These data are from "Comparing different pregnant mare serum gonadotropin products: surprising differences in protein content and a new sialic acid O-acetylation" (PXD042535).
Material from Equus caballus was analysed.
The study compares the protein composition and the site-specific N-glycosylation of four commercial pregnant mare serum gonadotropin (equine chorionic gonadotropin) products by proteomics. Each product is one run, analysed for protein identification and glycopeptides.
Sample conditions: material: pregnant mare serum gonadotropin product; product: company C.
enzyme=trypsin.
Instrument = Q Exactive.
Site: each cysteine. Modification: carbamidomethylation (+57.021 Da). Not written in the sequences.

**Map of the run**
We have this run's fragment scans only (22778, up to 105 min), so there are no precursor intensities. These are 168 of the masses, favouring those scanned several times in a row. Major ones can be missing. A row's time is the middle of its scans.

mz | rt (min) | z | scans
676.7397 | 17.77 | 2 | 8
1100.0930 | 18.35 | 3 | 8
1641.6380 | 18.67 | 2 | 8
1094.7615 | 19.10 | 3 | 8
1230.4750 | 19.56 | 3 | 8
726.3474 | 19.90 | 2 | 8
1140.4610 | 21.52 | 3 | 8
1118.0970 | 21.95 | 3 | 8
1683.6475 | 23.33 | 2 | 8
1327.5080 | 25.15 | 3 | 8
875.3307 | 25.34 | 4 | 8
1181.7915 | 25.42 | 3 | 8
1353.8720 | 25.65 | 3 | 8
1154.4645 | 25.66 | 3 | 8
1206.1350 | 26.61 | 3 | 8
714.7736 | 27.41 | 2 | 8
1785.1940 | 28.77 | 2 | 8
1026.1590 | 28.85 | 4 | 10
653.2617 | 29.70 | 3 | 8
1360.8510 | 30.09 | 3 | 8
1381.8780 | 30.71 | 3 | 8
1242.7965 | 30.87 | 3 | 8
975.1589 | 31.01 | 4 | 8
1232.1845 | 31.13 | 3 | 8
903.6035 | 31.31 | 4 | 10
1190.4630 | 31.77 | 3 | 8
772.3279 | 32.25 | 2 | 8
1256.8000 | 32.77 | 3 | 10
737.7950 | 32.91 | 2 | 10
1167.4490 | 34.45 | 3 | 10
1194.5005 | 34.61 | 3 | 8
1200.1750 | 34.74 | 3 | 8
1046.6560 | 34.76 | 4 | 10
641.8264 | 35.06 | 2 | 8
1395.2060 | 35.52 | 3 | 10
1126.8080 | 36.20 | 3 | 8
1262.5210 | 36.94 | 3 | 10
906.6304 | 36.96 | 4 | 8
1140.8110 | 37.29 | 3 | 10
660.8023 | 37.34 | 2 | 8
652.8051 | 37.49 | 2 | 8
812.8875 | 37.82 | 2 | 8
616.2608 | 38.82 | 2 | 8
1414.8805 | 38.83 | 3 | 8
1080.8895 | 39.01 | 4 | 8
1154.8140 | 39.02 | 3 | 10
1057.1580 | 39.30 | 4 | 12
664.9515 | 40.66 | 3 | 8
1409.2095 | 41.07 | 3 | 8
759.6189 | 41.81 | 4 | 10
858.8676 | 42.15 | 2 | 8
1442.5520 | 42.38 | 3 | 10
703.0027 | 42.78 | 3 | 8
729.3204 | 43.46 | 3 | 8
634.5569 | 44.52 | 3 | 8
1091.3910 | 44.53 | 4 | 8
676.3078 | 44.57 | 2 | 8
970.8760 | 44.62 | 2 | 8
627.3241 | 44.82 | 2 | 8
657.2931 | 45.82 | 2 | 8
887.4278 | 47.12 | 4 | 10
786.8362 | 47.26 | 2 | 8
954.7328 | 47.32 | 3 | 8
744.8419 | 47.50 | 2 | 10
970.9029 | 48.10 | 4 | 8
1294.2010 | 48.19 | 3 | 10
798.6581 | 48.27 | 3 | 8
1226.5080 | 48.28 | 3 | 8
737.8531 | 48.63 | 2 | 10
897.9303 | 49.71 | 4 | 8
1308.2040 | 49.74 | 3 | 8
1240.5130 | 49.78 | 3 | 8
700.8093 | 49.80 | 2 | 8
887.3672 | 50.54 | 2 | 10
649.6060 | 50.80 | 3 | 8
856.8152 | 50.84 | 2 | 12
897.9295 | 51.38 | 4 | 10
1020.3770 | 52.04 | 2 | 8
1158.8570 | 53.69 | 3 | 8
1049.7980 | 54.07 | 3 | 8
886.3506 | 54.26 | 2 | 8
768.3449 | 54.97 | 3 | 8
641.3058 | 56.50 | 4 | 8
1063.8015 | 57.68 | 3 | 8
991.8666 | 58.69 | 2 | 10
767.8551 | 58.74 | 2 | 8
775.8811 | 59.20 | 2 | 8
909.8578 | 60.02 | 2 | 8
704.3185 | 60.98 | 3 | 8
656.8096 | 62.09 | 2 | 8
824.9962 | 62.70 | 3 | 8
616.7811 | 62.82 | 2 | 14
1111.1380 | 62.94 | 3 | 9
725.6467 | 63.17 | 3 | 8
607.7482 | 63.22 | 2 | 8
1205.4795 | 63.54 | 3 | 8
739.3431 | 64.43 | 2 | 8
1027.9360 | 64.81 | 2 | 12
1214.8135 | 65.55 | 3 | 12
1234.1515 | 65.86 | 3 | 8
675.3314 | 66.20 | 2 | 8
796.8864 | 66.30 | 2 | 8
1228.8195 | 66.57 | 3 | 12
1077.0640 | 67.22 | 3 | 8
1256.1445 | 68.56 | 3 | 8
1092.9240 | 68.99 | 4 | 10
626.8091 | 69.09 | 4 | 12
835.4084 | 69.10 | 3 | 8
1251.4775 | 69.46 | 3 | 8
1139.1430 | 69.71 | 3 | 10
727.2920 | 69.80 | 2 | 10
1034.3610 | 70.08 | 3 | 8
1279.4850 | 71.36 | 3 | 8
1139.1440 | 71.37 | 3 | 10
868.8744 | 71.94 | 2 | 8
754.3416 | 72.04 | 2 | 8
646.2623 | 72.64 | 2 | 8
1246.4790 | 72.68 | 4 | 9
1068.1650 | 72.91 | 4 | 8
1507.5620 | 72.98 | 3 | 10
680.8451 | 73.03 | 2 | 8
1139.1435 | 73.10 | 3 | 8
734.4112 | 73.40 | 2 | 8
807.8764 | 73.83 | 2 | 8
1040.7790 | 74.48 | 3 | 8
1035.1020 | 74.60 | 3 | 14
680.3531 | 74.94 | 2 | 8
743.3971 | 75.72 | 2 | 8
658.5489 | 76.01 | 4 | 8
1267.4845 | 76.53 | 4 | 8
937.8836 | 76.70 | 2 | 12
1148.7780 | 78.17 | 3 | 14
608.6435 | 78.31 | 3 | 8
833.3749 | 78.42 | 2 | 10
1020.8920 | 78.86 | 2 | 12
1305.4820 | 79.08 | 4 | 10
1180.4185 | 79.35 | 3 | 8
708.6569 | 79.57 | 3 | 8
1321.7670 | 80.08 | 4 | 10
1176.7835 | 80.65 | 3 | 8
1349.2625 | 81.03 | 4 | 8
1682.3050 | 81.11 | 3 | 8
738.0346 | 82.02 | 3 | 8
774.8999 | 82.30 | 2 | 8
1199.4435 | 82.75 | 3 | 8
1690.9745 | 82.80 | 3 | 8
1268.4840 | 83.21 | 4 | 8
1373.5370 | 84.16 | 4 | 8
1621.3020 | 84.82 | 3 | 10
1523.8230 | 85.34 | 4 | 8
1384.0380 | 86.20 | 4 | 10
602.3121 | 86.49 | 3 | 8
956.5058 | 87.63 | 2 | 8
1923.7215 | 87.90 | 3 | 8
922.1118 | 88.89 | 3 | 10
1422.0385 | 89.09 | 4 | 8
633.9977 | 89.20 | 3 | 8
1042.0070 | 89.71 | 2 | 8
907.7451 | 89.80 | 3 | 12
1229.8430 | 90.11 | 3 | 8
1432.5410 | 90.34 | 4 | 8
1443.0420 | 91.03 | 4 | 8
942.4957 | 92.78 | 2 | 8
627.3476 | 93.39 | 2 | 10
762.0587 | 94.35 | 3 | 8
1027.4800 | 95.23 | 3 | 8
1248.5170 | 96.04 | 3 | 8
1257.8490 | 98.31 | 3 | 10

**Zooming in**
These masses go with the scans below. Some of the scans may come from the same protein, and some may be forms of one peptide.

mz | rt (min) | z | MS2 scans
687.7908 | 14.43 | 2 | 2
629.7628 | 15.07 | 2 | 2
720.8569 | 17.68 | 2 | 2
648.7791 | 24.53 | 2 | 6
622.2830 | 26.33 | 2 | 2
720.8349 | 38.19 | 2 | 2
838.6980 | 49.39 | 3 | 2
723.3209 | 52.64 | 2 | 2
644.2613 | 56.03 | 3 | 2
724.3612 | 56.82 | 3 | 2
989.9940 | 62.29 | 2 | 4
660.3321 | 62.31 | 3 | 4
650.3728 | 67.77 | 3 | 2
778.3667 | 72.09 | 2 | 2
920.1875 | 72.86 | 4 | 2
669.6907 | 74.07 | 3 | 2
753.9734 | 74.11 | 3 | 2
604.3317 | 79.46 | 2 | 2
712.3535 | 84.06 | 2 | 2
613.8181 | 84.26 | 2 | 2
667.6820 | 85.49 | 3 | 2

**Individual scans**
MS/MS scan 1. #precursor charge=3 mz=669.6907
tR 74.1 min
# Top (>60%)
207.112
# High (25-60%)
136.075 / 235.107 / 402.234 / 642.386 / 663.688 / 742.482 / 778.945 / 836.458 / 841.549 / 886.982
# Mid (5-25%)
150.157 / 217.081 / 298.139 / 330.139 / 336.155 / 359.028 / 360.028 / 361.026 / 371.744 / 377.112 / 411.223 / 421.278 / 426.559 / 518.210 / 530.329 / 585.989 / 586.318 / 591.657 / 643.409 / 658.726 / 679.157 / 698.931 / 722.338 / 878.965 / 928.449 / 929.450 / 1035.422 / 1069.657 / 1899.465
Peak assignments: y4 (402.234), y5 (530.329), y6 (643.409), y7 (742.482), y7++ (371.744), y8 (841.549), y8++ (421.278), y12++ (642.386), y13++ (698.931), y14++ (778.945), y15++ (836.458), y16++ (886.982), y16+++ (591.657), b2 (235.107), b3 (336.155), b9-H2O (1035.422), a2 (207.112), precursor-H2O+++ (663.688), internal TD (217.081), internal SQN (330.139), internal TDC (377.112), imm(Y) (136.075)
First choice: AYTDCLSQNLVVIKPGTK
How sure: 99%
Protein: Tumor necrosis factor receptor superfamily member 21 (TNFRSF21, F7AZ81)

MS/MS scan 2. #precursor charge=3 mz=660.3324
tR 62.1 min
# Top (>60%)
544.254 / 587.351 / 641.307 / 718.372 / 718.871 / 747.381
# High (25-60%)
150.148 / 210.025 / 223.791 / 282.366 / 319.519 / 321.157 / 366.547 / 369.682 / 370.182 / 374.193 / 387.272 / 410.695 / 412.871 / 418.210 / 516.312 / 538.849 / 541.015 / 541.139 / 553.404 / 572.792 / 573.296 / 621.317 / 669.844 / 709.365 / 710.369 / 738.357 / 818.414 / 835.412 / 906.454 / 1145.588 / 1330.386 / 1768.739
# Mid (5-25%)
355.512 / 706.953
Peak assignments: y3 (387.272), y4 (516.312), y5 (587.351), y6 (747.381), y6++ (374.193), y7 (818.414), y11++ (572.792), y12++ (621.317), y13++ (669.844), y14++ (718.372), b5 (544.254), b6 (641.307), b7 (738.357), b8 (835.412), y14-H2O++ (709.365), a7 (710.369), y11++ 13C (573.296), y14++ 13C (718.871)
First choice: ALAQCPPPPAASACAELVR
How sure: 99%
Protein: Insulin-like growth factor-binding protein 3 (IGFBP3, A0A9L0RH73)

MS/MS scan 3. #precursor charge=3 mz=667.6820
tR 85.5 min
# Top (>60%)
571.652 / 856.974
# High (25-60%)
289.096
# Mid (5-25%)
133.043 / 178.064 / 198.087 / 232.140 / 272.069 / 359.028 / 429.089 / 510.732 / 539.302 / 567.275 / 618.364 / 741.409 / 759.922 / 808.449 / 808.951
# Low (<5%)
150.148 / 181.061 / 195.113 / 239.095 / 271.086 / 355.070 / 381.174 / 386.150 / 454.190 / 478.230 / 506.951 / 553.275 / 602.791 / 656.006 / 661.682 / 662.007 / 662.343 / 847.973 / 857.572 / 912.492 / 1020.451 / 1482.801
Peak assignments: y2 (232.140), y11++ (618.364), y14++ (759.922), y15++ (808.449), y15+++ (539.302), y16++ (856.974), y16+++ (571.652), b2 (289.096), b3 (386.150), y16-H2O++ (847.973), y17-NH3++ (912.492), b2-H2O (271.086), b2-NH3 (272.069), a1 (133.043), precursor-H2O+++ (661.682), precursor-NH3+++ (662.007), internal PP (195.113), internal PPGE (381.174), internal PPPGE (478.230), precursor-NH3+++ 13C (662.343), y15++ 13C (808.951)
First choice: CQPPPGEPRPLQALLDGR
How sure: 90%
Protein: Insulin-like growth factor-binding protein 3 (IGFBP3, A0A9L0RH73)

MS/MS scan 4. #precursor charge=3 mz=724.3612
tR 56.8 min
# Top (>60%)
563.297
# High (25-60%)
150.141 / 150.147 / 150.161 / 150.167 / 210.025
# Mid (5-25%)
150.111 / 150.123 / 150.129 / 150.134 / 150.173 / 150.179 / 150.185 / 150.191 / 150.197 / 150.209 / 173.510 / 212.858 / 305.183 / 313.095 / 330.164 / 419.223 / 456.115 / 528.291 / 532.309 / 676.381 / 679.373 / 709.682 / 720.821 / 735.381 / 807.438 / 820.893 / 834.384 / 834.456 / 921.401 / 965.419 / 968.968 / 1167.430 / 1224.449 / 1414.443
Peak assignments: y3 (305.183), y4 (419.223), y5 (532.309), y6 (679.373), y7 (807.438), b7 (735.381), b8 (834.456), b18-NH3++ (968.968)
First choice: LGEHNIAVTEGNEQFINSAK
How sure: 90%
Protein: trypsin (LOC100050047, A0A3Q2IA10)

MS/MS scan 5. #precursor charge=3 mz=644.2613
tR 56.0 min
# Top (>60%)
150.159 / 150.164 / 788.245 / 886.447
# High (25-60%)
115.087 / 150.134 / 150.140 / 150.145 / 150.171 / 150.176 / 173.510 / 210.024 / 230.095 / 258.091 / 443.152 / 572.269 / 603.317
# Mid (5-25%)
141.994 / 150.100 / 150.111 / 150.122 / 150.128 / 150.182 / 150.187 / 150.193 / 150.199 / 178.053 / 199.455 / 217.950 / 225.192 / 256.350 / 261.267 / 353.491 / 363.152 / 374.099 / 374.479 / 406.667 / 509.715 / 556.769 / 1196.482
Peak assignments: y5 (603.317), y7 (886.447), y9++ (572.269), b6 (788.245), b7++ (443.152)
First choice: CHDCSQPCPWPMVEK
How sure: 65%
Close rivals: other (35%)
Protein: Tumor necrosis factor receptor superfamily member 21 (TNFRSF21, F7AZ81), if the peptide is right

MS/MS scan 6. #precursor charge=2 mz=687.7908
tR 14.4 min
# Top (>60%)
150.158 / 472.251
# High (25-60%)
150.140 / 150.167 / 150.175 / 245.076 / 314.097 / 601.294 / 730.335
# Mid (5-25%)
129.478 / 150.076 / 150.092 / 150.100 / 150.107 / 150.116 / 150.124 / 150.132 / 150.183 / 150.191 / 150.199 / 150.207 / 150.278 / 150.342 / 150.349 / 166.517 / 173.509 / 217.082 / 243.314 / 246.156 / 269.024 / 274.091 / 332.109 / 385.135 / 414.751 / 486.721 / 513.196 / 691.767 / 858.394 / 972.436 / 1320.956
Peak assignments: y2 (246.156), y4 (472.251), y5 (601.294), y6 (730.335), y7 (858.394), y8 (972.436), y8++ (486.721), b2 (245.076), b3 (332.109), b3-H2O (314.097), b4-H2O (385.135), a2 (217.082)
First choice: DESANQEEPEAR
How sure: 99%
Protein: Vasodilator-stimulated phosphoprotein (VASP, F6VZY5)

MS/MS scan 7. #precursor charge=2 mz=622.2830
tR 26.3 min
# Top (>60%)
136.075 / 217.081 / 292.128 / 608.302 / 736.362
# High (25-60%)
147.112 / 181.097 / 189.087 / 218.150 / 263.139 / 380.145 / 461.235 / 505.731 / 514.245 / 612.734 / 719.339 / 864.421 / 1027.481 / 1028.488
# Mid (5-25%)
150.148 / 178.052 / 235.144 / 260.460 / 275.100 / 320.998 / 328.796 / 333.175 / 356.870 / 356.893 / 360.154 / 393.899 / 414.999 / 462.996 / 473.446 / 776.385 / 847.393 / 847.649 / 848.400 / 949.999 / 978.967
Peak assignments: y1 (147.112), y2 (218.150), y3 (333.175), y4 (461.235), y5 (608.302), y6 (736.362), y7 (864.421), y8 (1027.481), y8++ (514.245), b2 (217.081), b3 (380.145), y6-NH3 (719.339), y7-NH3 (847.393), y8-NH3++ (505.731), a2 (189.087), internal YQ (292.128), imm(Y) (136.075), y8 13C (1028.488)
First choice: SEYQQFQDAK
How sure: 99%
Protein: Tubulin beta chain (TUBB1, F6Q666)

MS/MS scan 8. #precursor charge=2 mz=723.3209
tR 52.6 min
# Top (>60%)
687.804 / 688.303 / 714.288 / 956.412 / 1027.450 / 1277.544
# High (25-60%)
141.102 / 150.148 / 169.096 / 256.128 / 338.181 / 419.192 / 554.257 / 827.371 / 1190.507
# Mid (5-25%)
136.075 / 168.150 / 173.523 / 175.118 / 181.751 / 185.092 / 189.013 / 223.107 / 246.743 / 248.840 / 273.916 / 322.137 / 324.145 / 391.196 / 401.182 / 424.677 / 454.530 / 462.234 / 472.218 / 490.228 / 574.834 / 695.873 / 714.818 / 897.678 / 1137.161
Peak assignments: y1 (175.118), y2 (338.181), y4 (554.257), y5 (714.288), y6 (827.371), y7 (956.412), y8 (1027.450), y9 (1190.507), y10 (1277.544), y11++ (687.804), b2 (169.096), b3 (256.128), b4 (419.192), b5 (490.228), b4-H2O (401.182), b5-H2O (472.218), a2 (141.102), a4 (391.196), a5 (462.234), internal PS (185.092), internal SYA (322.137), imm(Y) (136.075), y11++ 13C (688.303)
First choice: APSYAELCSEYR
How sure: 99%
Protein: Serine peptidase inhibitor Kazal type 5 (SPINK5, F6W1Z1)

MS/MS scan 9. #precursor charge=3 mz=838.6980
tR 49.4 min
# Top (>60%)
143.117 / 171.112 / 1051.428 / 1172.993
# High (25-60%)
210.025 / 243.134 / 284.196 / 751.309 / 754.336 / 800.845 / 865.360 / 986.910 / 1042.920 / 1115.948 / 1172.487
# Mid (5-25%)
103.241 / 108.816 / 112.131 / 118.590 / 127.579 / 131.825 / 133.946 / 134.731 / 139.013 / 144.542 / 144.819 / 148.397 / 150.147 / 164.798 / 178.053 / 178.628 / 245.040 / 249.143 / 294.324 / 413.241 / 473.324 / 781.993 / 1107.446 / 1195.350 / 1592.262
Peak assignments: y6 (754.336), y13++ (751.309), y14++ (800.845), y15++ (865.360), y17++ (986.910), y18++ (1051.428), y19++ (1115.948), y20++ (1172.487), y20+++ (781.993), b2 (171.112), b3 (284.196), b4 (413.241), y18-NH3++ (1042.920), y19-NH3++ (1107.446), a2 (143.117), internal LE (243.134), y20++ 13C (1172.993)
First choice: AVLEENEEVTGEAEMEPEDKEH
How sure: 90%
Protein: Tubulin beta chain (TUBB1, F6Q666)

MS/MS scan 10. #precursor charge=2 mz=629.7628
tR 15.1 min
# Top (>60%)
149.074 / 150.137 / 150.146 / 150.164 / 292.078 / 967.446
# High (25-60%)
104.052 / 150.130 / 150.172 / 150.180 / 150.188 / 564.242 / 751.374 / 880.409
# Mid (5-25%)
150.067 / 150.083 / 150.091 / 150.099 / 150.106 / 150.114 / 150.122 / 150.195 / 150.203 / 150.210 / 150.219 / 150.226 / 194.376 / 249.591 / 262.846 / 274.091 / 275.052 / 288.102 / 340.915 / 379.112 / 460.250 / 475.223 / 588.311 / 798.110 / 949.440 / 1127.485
Peak assignments: y4 (460.250), y5 (588.311), y6 (751.374), y7 (880.409), y8 (967.446), y9 (1127.485), y9++ (564.242), b2 (292.078), b3 (379.112), y8-H2O (949.440), y8-H2O++ (475.223), imm(M) (104.052)
First choice: MCSEYQNQAK
How sure: 99%
Protein: Serine peptidase inhibitor Kazal type 5 (SPINK5, F6W1Z1)

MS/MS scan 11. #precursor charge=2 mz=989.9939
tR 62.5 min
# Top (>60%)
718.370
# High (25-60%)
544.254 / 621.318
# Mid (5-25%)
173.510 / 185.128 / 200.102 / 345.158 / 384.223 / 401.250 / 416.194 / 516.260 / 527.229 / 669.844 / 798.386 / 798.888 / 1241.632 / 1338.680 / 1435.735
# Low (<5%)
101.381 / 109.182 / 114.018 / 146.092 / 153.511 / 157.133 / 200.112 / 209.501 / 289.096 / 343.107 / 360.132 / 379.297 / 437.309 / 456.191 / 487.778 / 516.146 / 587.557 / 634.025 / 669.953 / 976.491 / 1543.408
Same neutral mass as scan 2, in a different charge state and at about the same time. Shared peaks include scan 2's b5, y12++, y13++ and y14++.
Peak assignments: y9 (976.491), y12 (1241.632), y12++ (621.318), y13 (1338.680), y13++ (669.844), y14 (1435.735), y14++ (718.370), y15++ (798.386), b2 (185.128), b4 (384.223), b5 (544.254), b5-NH3 (527.229), a2 (157.133), a5 (516.260), internal AQ (200.102), internal QC (289.096), internal AQC (360.132), y15++ 13C (798.888)
First choice: ALAQCPPPPAASACAELVR
How sure: 90%
Protein: Insulin-like growth factor-binding protein 3 (IGFBP3, A0A9L0RH73)

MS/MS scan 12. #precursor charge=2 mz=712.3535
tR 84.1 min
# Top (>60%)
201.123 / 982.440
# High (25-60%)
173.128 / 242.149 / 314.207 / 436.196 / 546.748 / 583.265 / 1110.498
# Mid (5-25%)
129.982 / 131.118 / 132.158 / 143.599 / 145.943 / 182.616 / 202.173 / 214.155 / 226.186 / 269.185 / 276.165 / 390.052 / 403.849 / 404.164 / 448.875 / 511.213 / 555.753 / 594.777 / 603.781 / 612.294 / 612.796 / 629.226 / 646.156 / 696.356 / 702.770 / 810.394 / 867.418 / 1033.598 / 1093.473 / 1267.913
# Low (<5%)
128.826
Peak assignments: y2 (276.165), y3 (436.196), y4 (583.265), y6 (810.394), y7 (867.418), y8 (982.440), y9 (1110.498), y9++ (555.753), y10++ (612.294), b2 (201.123), b3 (314.207), y9-NH3 (1093.473), y9-H2O++ (546.748), y10-NH3++ (603.781), a2 (173.128), internal LQ-CO (214.155), internal LQ (242.149), y10++ 13C (612.796)
First choice: SLLQN(deam)GNLFCTR
How sure: 99%
Protein: Serine peptidase inhibitor Kazal type 5 (SPINK5, F6W1Z1)

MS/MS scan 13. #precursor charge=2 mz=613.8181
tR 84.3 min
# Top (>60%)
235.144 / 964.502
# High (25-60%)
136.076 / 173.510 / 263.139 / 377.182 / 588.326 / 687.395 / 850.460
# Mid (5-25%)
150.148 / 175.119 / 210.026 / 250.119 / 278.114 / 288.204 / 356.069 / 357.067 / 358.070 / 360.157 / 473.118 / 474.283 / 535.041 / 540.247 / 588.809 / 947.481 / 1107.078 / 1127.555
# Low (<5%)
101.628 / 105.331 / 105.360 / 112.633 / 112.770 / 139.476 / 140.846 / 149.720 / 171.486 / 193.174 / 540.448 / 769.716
Peak assignments: y1 (175.119), y2 (288.204), y3 (474.283), y4 (588.326), y5 (687.395), y6 (850.460), y7 (964.502), y8 (1127.555), b2 (263.139), b3 (377.182), b4 (540.247), y7-NH3 (947.481), b3-NH3 (360.157), a2 (235.144), internal YN-CO (250.119), internal YN (278.114), imm(Y) (136.076)
First choice: VYNYVNWIR
How sure: 99%
Protein: trypsin (LOC100050047, A0A3Q2IA10)

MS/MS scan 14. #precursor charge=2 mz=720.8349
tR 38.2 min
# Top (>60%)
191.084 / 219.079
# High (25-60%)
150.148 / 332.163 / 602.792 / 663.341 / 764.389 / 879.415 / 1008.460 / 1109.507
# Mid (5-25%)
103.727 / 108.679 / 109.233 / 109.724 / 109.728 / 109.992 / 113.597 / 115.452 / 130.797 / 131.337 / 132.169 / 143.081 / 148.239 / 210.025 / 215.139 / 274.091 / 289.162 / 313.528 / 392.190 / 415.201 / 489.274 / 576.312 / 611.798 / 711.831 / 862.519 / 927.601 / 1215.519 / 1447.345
Peak assignments: y2 (289.162), y4 (489.274), y5 (576.312), y6 (663.341), y7 (764.389), y8 (879.415), y9 (1008.460), y10 (1109.507), y11++ (611.798), b2 (219.079), b3 (332.163), y11-H2O++ (602.792), b4-H2O (415.201), a2 (191.084), precursor-H2O++ (711.831), internal LT (215.139)
First choice: SMLTEDTSSSINR
How sure: 99%
Protein: Proteinase-activated receptor 1 (F2R, F6WW26)

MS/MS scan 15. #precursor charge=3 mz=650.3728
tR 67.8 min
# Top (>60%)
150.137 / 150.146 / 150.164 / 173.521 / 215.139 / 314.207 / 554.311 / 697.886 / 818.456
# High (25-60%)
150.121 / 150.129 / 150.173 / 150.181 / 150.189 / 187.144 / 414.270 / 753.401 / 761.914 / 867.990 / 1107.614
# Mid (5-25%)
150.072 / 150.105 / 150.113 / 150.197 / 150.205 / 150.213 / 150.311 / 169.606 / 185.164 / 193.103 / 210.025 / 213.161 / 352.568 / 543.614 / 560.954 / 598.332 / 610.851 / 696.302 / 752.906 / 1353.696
Peak assignments: y4 (414.270), y12 (1107.614), y12++ (554.311), y13++ (610.851), y15++ (697.886), y16++ (761.914), y17++ (818.456), y18++ (867.990), b2 (215.139), b3 (314.207), y16-H2O++ (752.906), y16-NH3++ (753.401), a2 (187.144), internal LV-CO (185.164), internal LV (213.161)
First choice: TLVLQSSLPGAEGPGKPGIK
How sure: 90%
Protein: Peptidase inhibitor 16 (PI16, F6QXQ3)

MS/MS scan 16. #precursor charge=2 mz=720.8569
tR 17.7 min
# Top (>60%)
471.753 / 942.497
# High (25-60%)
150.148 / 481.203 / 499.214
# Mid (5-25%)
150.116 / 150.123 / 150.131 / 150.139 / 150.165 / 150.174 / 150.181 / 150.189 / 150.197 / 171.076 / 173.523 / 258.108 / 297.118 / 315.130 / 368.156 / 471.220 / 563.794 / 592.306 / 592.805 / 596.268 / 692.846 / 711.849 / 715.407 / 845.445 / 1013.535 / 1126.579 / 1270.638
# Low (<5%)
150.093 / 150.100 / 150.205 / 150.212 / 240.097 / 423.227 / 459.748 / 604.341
Peak assignments: none made
First choice: unassigned

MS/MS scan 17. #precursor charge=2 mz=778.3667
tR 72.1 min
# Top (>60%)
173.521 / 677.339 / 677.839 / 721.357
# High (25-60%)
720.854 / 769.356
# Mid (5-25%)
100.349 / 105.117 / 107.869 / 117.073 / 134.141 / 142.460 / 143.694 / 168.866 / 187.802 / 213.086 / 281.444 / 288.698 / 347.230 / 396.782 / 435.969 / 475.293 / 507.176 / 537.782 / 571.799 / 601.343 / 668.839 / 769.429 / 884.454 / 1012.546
Peak assignments: y3 (347.230), y4 (475.293), y6 (769.429), y7 (884.454), y8 (1012.546), y11++ (677.339), y12++ (720.854), precursor-H2O++ (769.356), y11++ 13C (677.839)
First choice: DSPDEKDFFQSLK
How sure: 99%
Protein: Serpin family F member 2 (SERPINF2, A0A9L0TER8)

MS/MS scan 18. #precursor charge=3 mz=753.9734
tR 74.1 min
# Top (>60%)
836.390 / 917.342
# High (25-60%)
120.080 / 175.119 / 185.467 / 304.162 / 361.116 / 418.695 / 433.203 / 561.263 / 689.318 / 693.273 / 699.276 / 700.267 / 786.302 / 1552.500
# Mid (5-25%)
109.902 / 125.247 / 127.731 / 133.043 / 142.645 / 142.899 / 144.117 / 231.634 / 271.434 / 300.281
Peak assignments: y1 (175.119), y2 (304.162), y3 (433.203), y4 (561.263), y5 (689.318), y6 (836.390), y6++ (418.695), b6 (699.276), b7 (786.302), b8 (917.342), internal CEA (361.116), imm(F) (120.080), imm(C(cam)) (133.043)
First choice: MHGNVCSMCEAFFQQEER
How sure: 99%
Protein: Serine peptidase inhibitor Kazal type 5 (SPINK5, F6W1Z1)

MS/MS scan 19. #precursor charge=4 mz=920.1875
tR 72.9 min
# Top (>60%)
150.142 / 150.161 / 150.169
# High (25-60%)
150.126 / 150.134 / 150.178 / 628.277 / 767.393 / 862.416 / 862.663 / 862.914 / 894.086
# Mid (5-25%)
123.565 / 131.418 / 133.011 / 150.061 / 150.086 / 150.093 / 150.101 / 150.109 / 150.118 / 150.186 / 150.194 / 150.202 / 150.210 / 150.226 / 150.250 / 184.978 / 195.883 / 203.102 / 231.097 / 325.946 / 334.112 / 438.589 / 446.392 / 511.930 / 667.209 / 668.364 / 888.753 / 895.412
Peak assignments: none made
First choice: no peptide assigned

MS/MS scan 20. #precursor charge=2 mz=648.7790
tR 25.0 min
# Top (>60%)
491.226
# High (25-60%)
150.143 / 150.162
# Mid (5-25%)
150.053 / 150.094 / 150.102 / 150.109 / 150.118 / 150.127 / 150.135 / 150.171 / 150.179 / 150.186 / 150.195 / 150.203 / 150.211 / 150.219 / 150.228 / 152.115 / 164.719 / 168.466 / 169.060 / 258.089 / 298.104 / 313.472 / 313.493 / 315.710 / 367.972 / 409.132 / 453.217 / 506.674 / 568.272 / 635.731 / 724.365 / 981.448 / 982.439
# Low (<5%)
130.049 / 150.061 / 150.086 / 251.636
Peak assignments: y4 (568.272), y6 (724.365), y8 (981.448), y8++ (491.226), b2-H2O (169.060), b3-H2O (298.104)
First choice: EGEPCGVYTER
How sure: 75%
Close rivals: other (25%)
Protein: Insulin-like growth factor-binding protein 3 (IGFBP3, A0A9L0RH73), if the peptide is right

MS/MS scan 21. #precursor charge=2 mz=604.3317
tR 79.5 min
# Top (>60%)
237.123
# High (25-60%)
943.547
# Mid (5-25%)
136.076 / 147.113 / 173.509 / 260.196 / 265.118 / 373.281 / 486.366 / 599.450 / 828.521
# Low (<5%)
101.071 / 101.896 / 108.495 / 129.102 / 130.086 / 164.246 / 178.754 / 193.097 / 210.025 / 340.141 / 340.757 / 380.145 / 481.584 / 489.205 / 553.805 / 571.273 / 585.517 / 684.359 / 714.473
Peak assignments: y1 (147.113), y2 (260.196), y3 (373.281), y4 (486.366), y5 (599.450), y6 (714.473), y7 (828.521), y8 (943.547), y9++ (553.805), b2 (265.118), b3 (380.145), y1-H2O (129.102), y1-NH3 (130.086), a2 (237.123), imm(Y) (136.076)
First choice: TYDNDILLIK
How sure: 99%
Protein: trypsin (LOC100050047, A0A3Q2IA10)

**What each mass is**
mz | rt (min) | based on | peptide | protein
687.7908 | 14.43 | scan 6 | DESANQEEPEAR | VASP
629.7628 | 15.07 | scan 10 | MCSEYQNQAK | SPINK5
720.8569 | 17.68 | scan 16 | unknown | -
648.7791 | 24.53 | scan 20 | EGEPCGVYTER (uncertain) | IGFBP3, if the peptide is right
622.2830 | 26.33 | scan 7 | SEYQQFQDAK | TUBB1
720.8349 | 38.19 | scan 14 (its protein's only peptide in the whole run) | SMLTEDTSSSINR | F2R (rests on one peptide)
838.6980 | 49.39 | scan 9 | AVLEENEEVTGEAEMEPEDKEH | TUBB1
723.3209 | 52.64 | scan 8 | APSYAELCSEYR | SPINK5
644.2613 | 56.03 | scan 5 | CHDCSQPCPWPMVEK (uncertain) | TNFRSF21, if the peptide is right
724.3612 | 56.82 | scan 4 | LGEHNIAVTEGNEQFINSAK | trypsin (A0A3Q2IA10)
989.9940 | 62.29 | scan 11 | ALAQCPPPPAASACAELVR | IGFBP3
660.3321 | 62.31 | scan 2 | ALAQCPPPPAASACAELVR | IGFBP3
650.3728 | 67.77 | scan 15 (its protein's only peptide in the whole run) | TLVLQSSLPGAEGPGKPGIK | PI16 (rests on one peptide)
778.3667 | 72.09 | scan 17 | DSPDEKDFFQSLK | SERPINF2
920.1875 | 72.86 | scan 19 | unknown | -
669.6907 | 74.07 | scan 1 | AYTDCLSQNLVVIKPGTK | TNFRSF21
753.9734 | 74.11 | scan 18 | MHGNVCSMCEAFFQQEER | SPINK5
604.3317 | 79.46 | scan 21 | TYDNDILLIK | trypsin (A0A3Q2IA10)
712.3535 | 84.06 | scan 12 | SLLQN(deam)GNLFCTR | SPINK5
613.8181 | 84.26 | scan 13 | VYNYVNWIR | trypsin (A0A3Q2IA10)
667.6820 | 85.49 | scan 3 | CQPPPGEPRPLQALLDGR | IGFBP3

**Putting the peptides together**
- Scans 2, 3 and 11: 2 peptides of Insulin-like growth factor-binding protein 3 (IGFBP3, A0A9L0RH73). These scans cover residues 47-65 and 96-113 of its 299 residues. Scan 20 may belong here too.
- Scans 4, 13 and 21: 3 peptides of trypsin (LOC100050047, A0A3Q2IA10). These scans cover residues 73-92, 103-112 and 232-240 of its 246 residues.
- Scans 7 and 9: 2 peptides of Tubulin beta chain (TUBB1, F6Q666). These scans cover residues 420-451 of its 451 residues.
- Scans 8, 10, 12 and 18: 4 peptides of Serine peptidase inhibitor Kazal type 5 (SPINK5, F6W1Z1). These scans cover residues 231-240, 295-306, 400-417 and 573-584 of its 994 residues.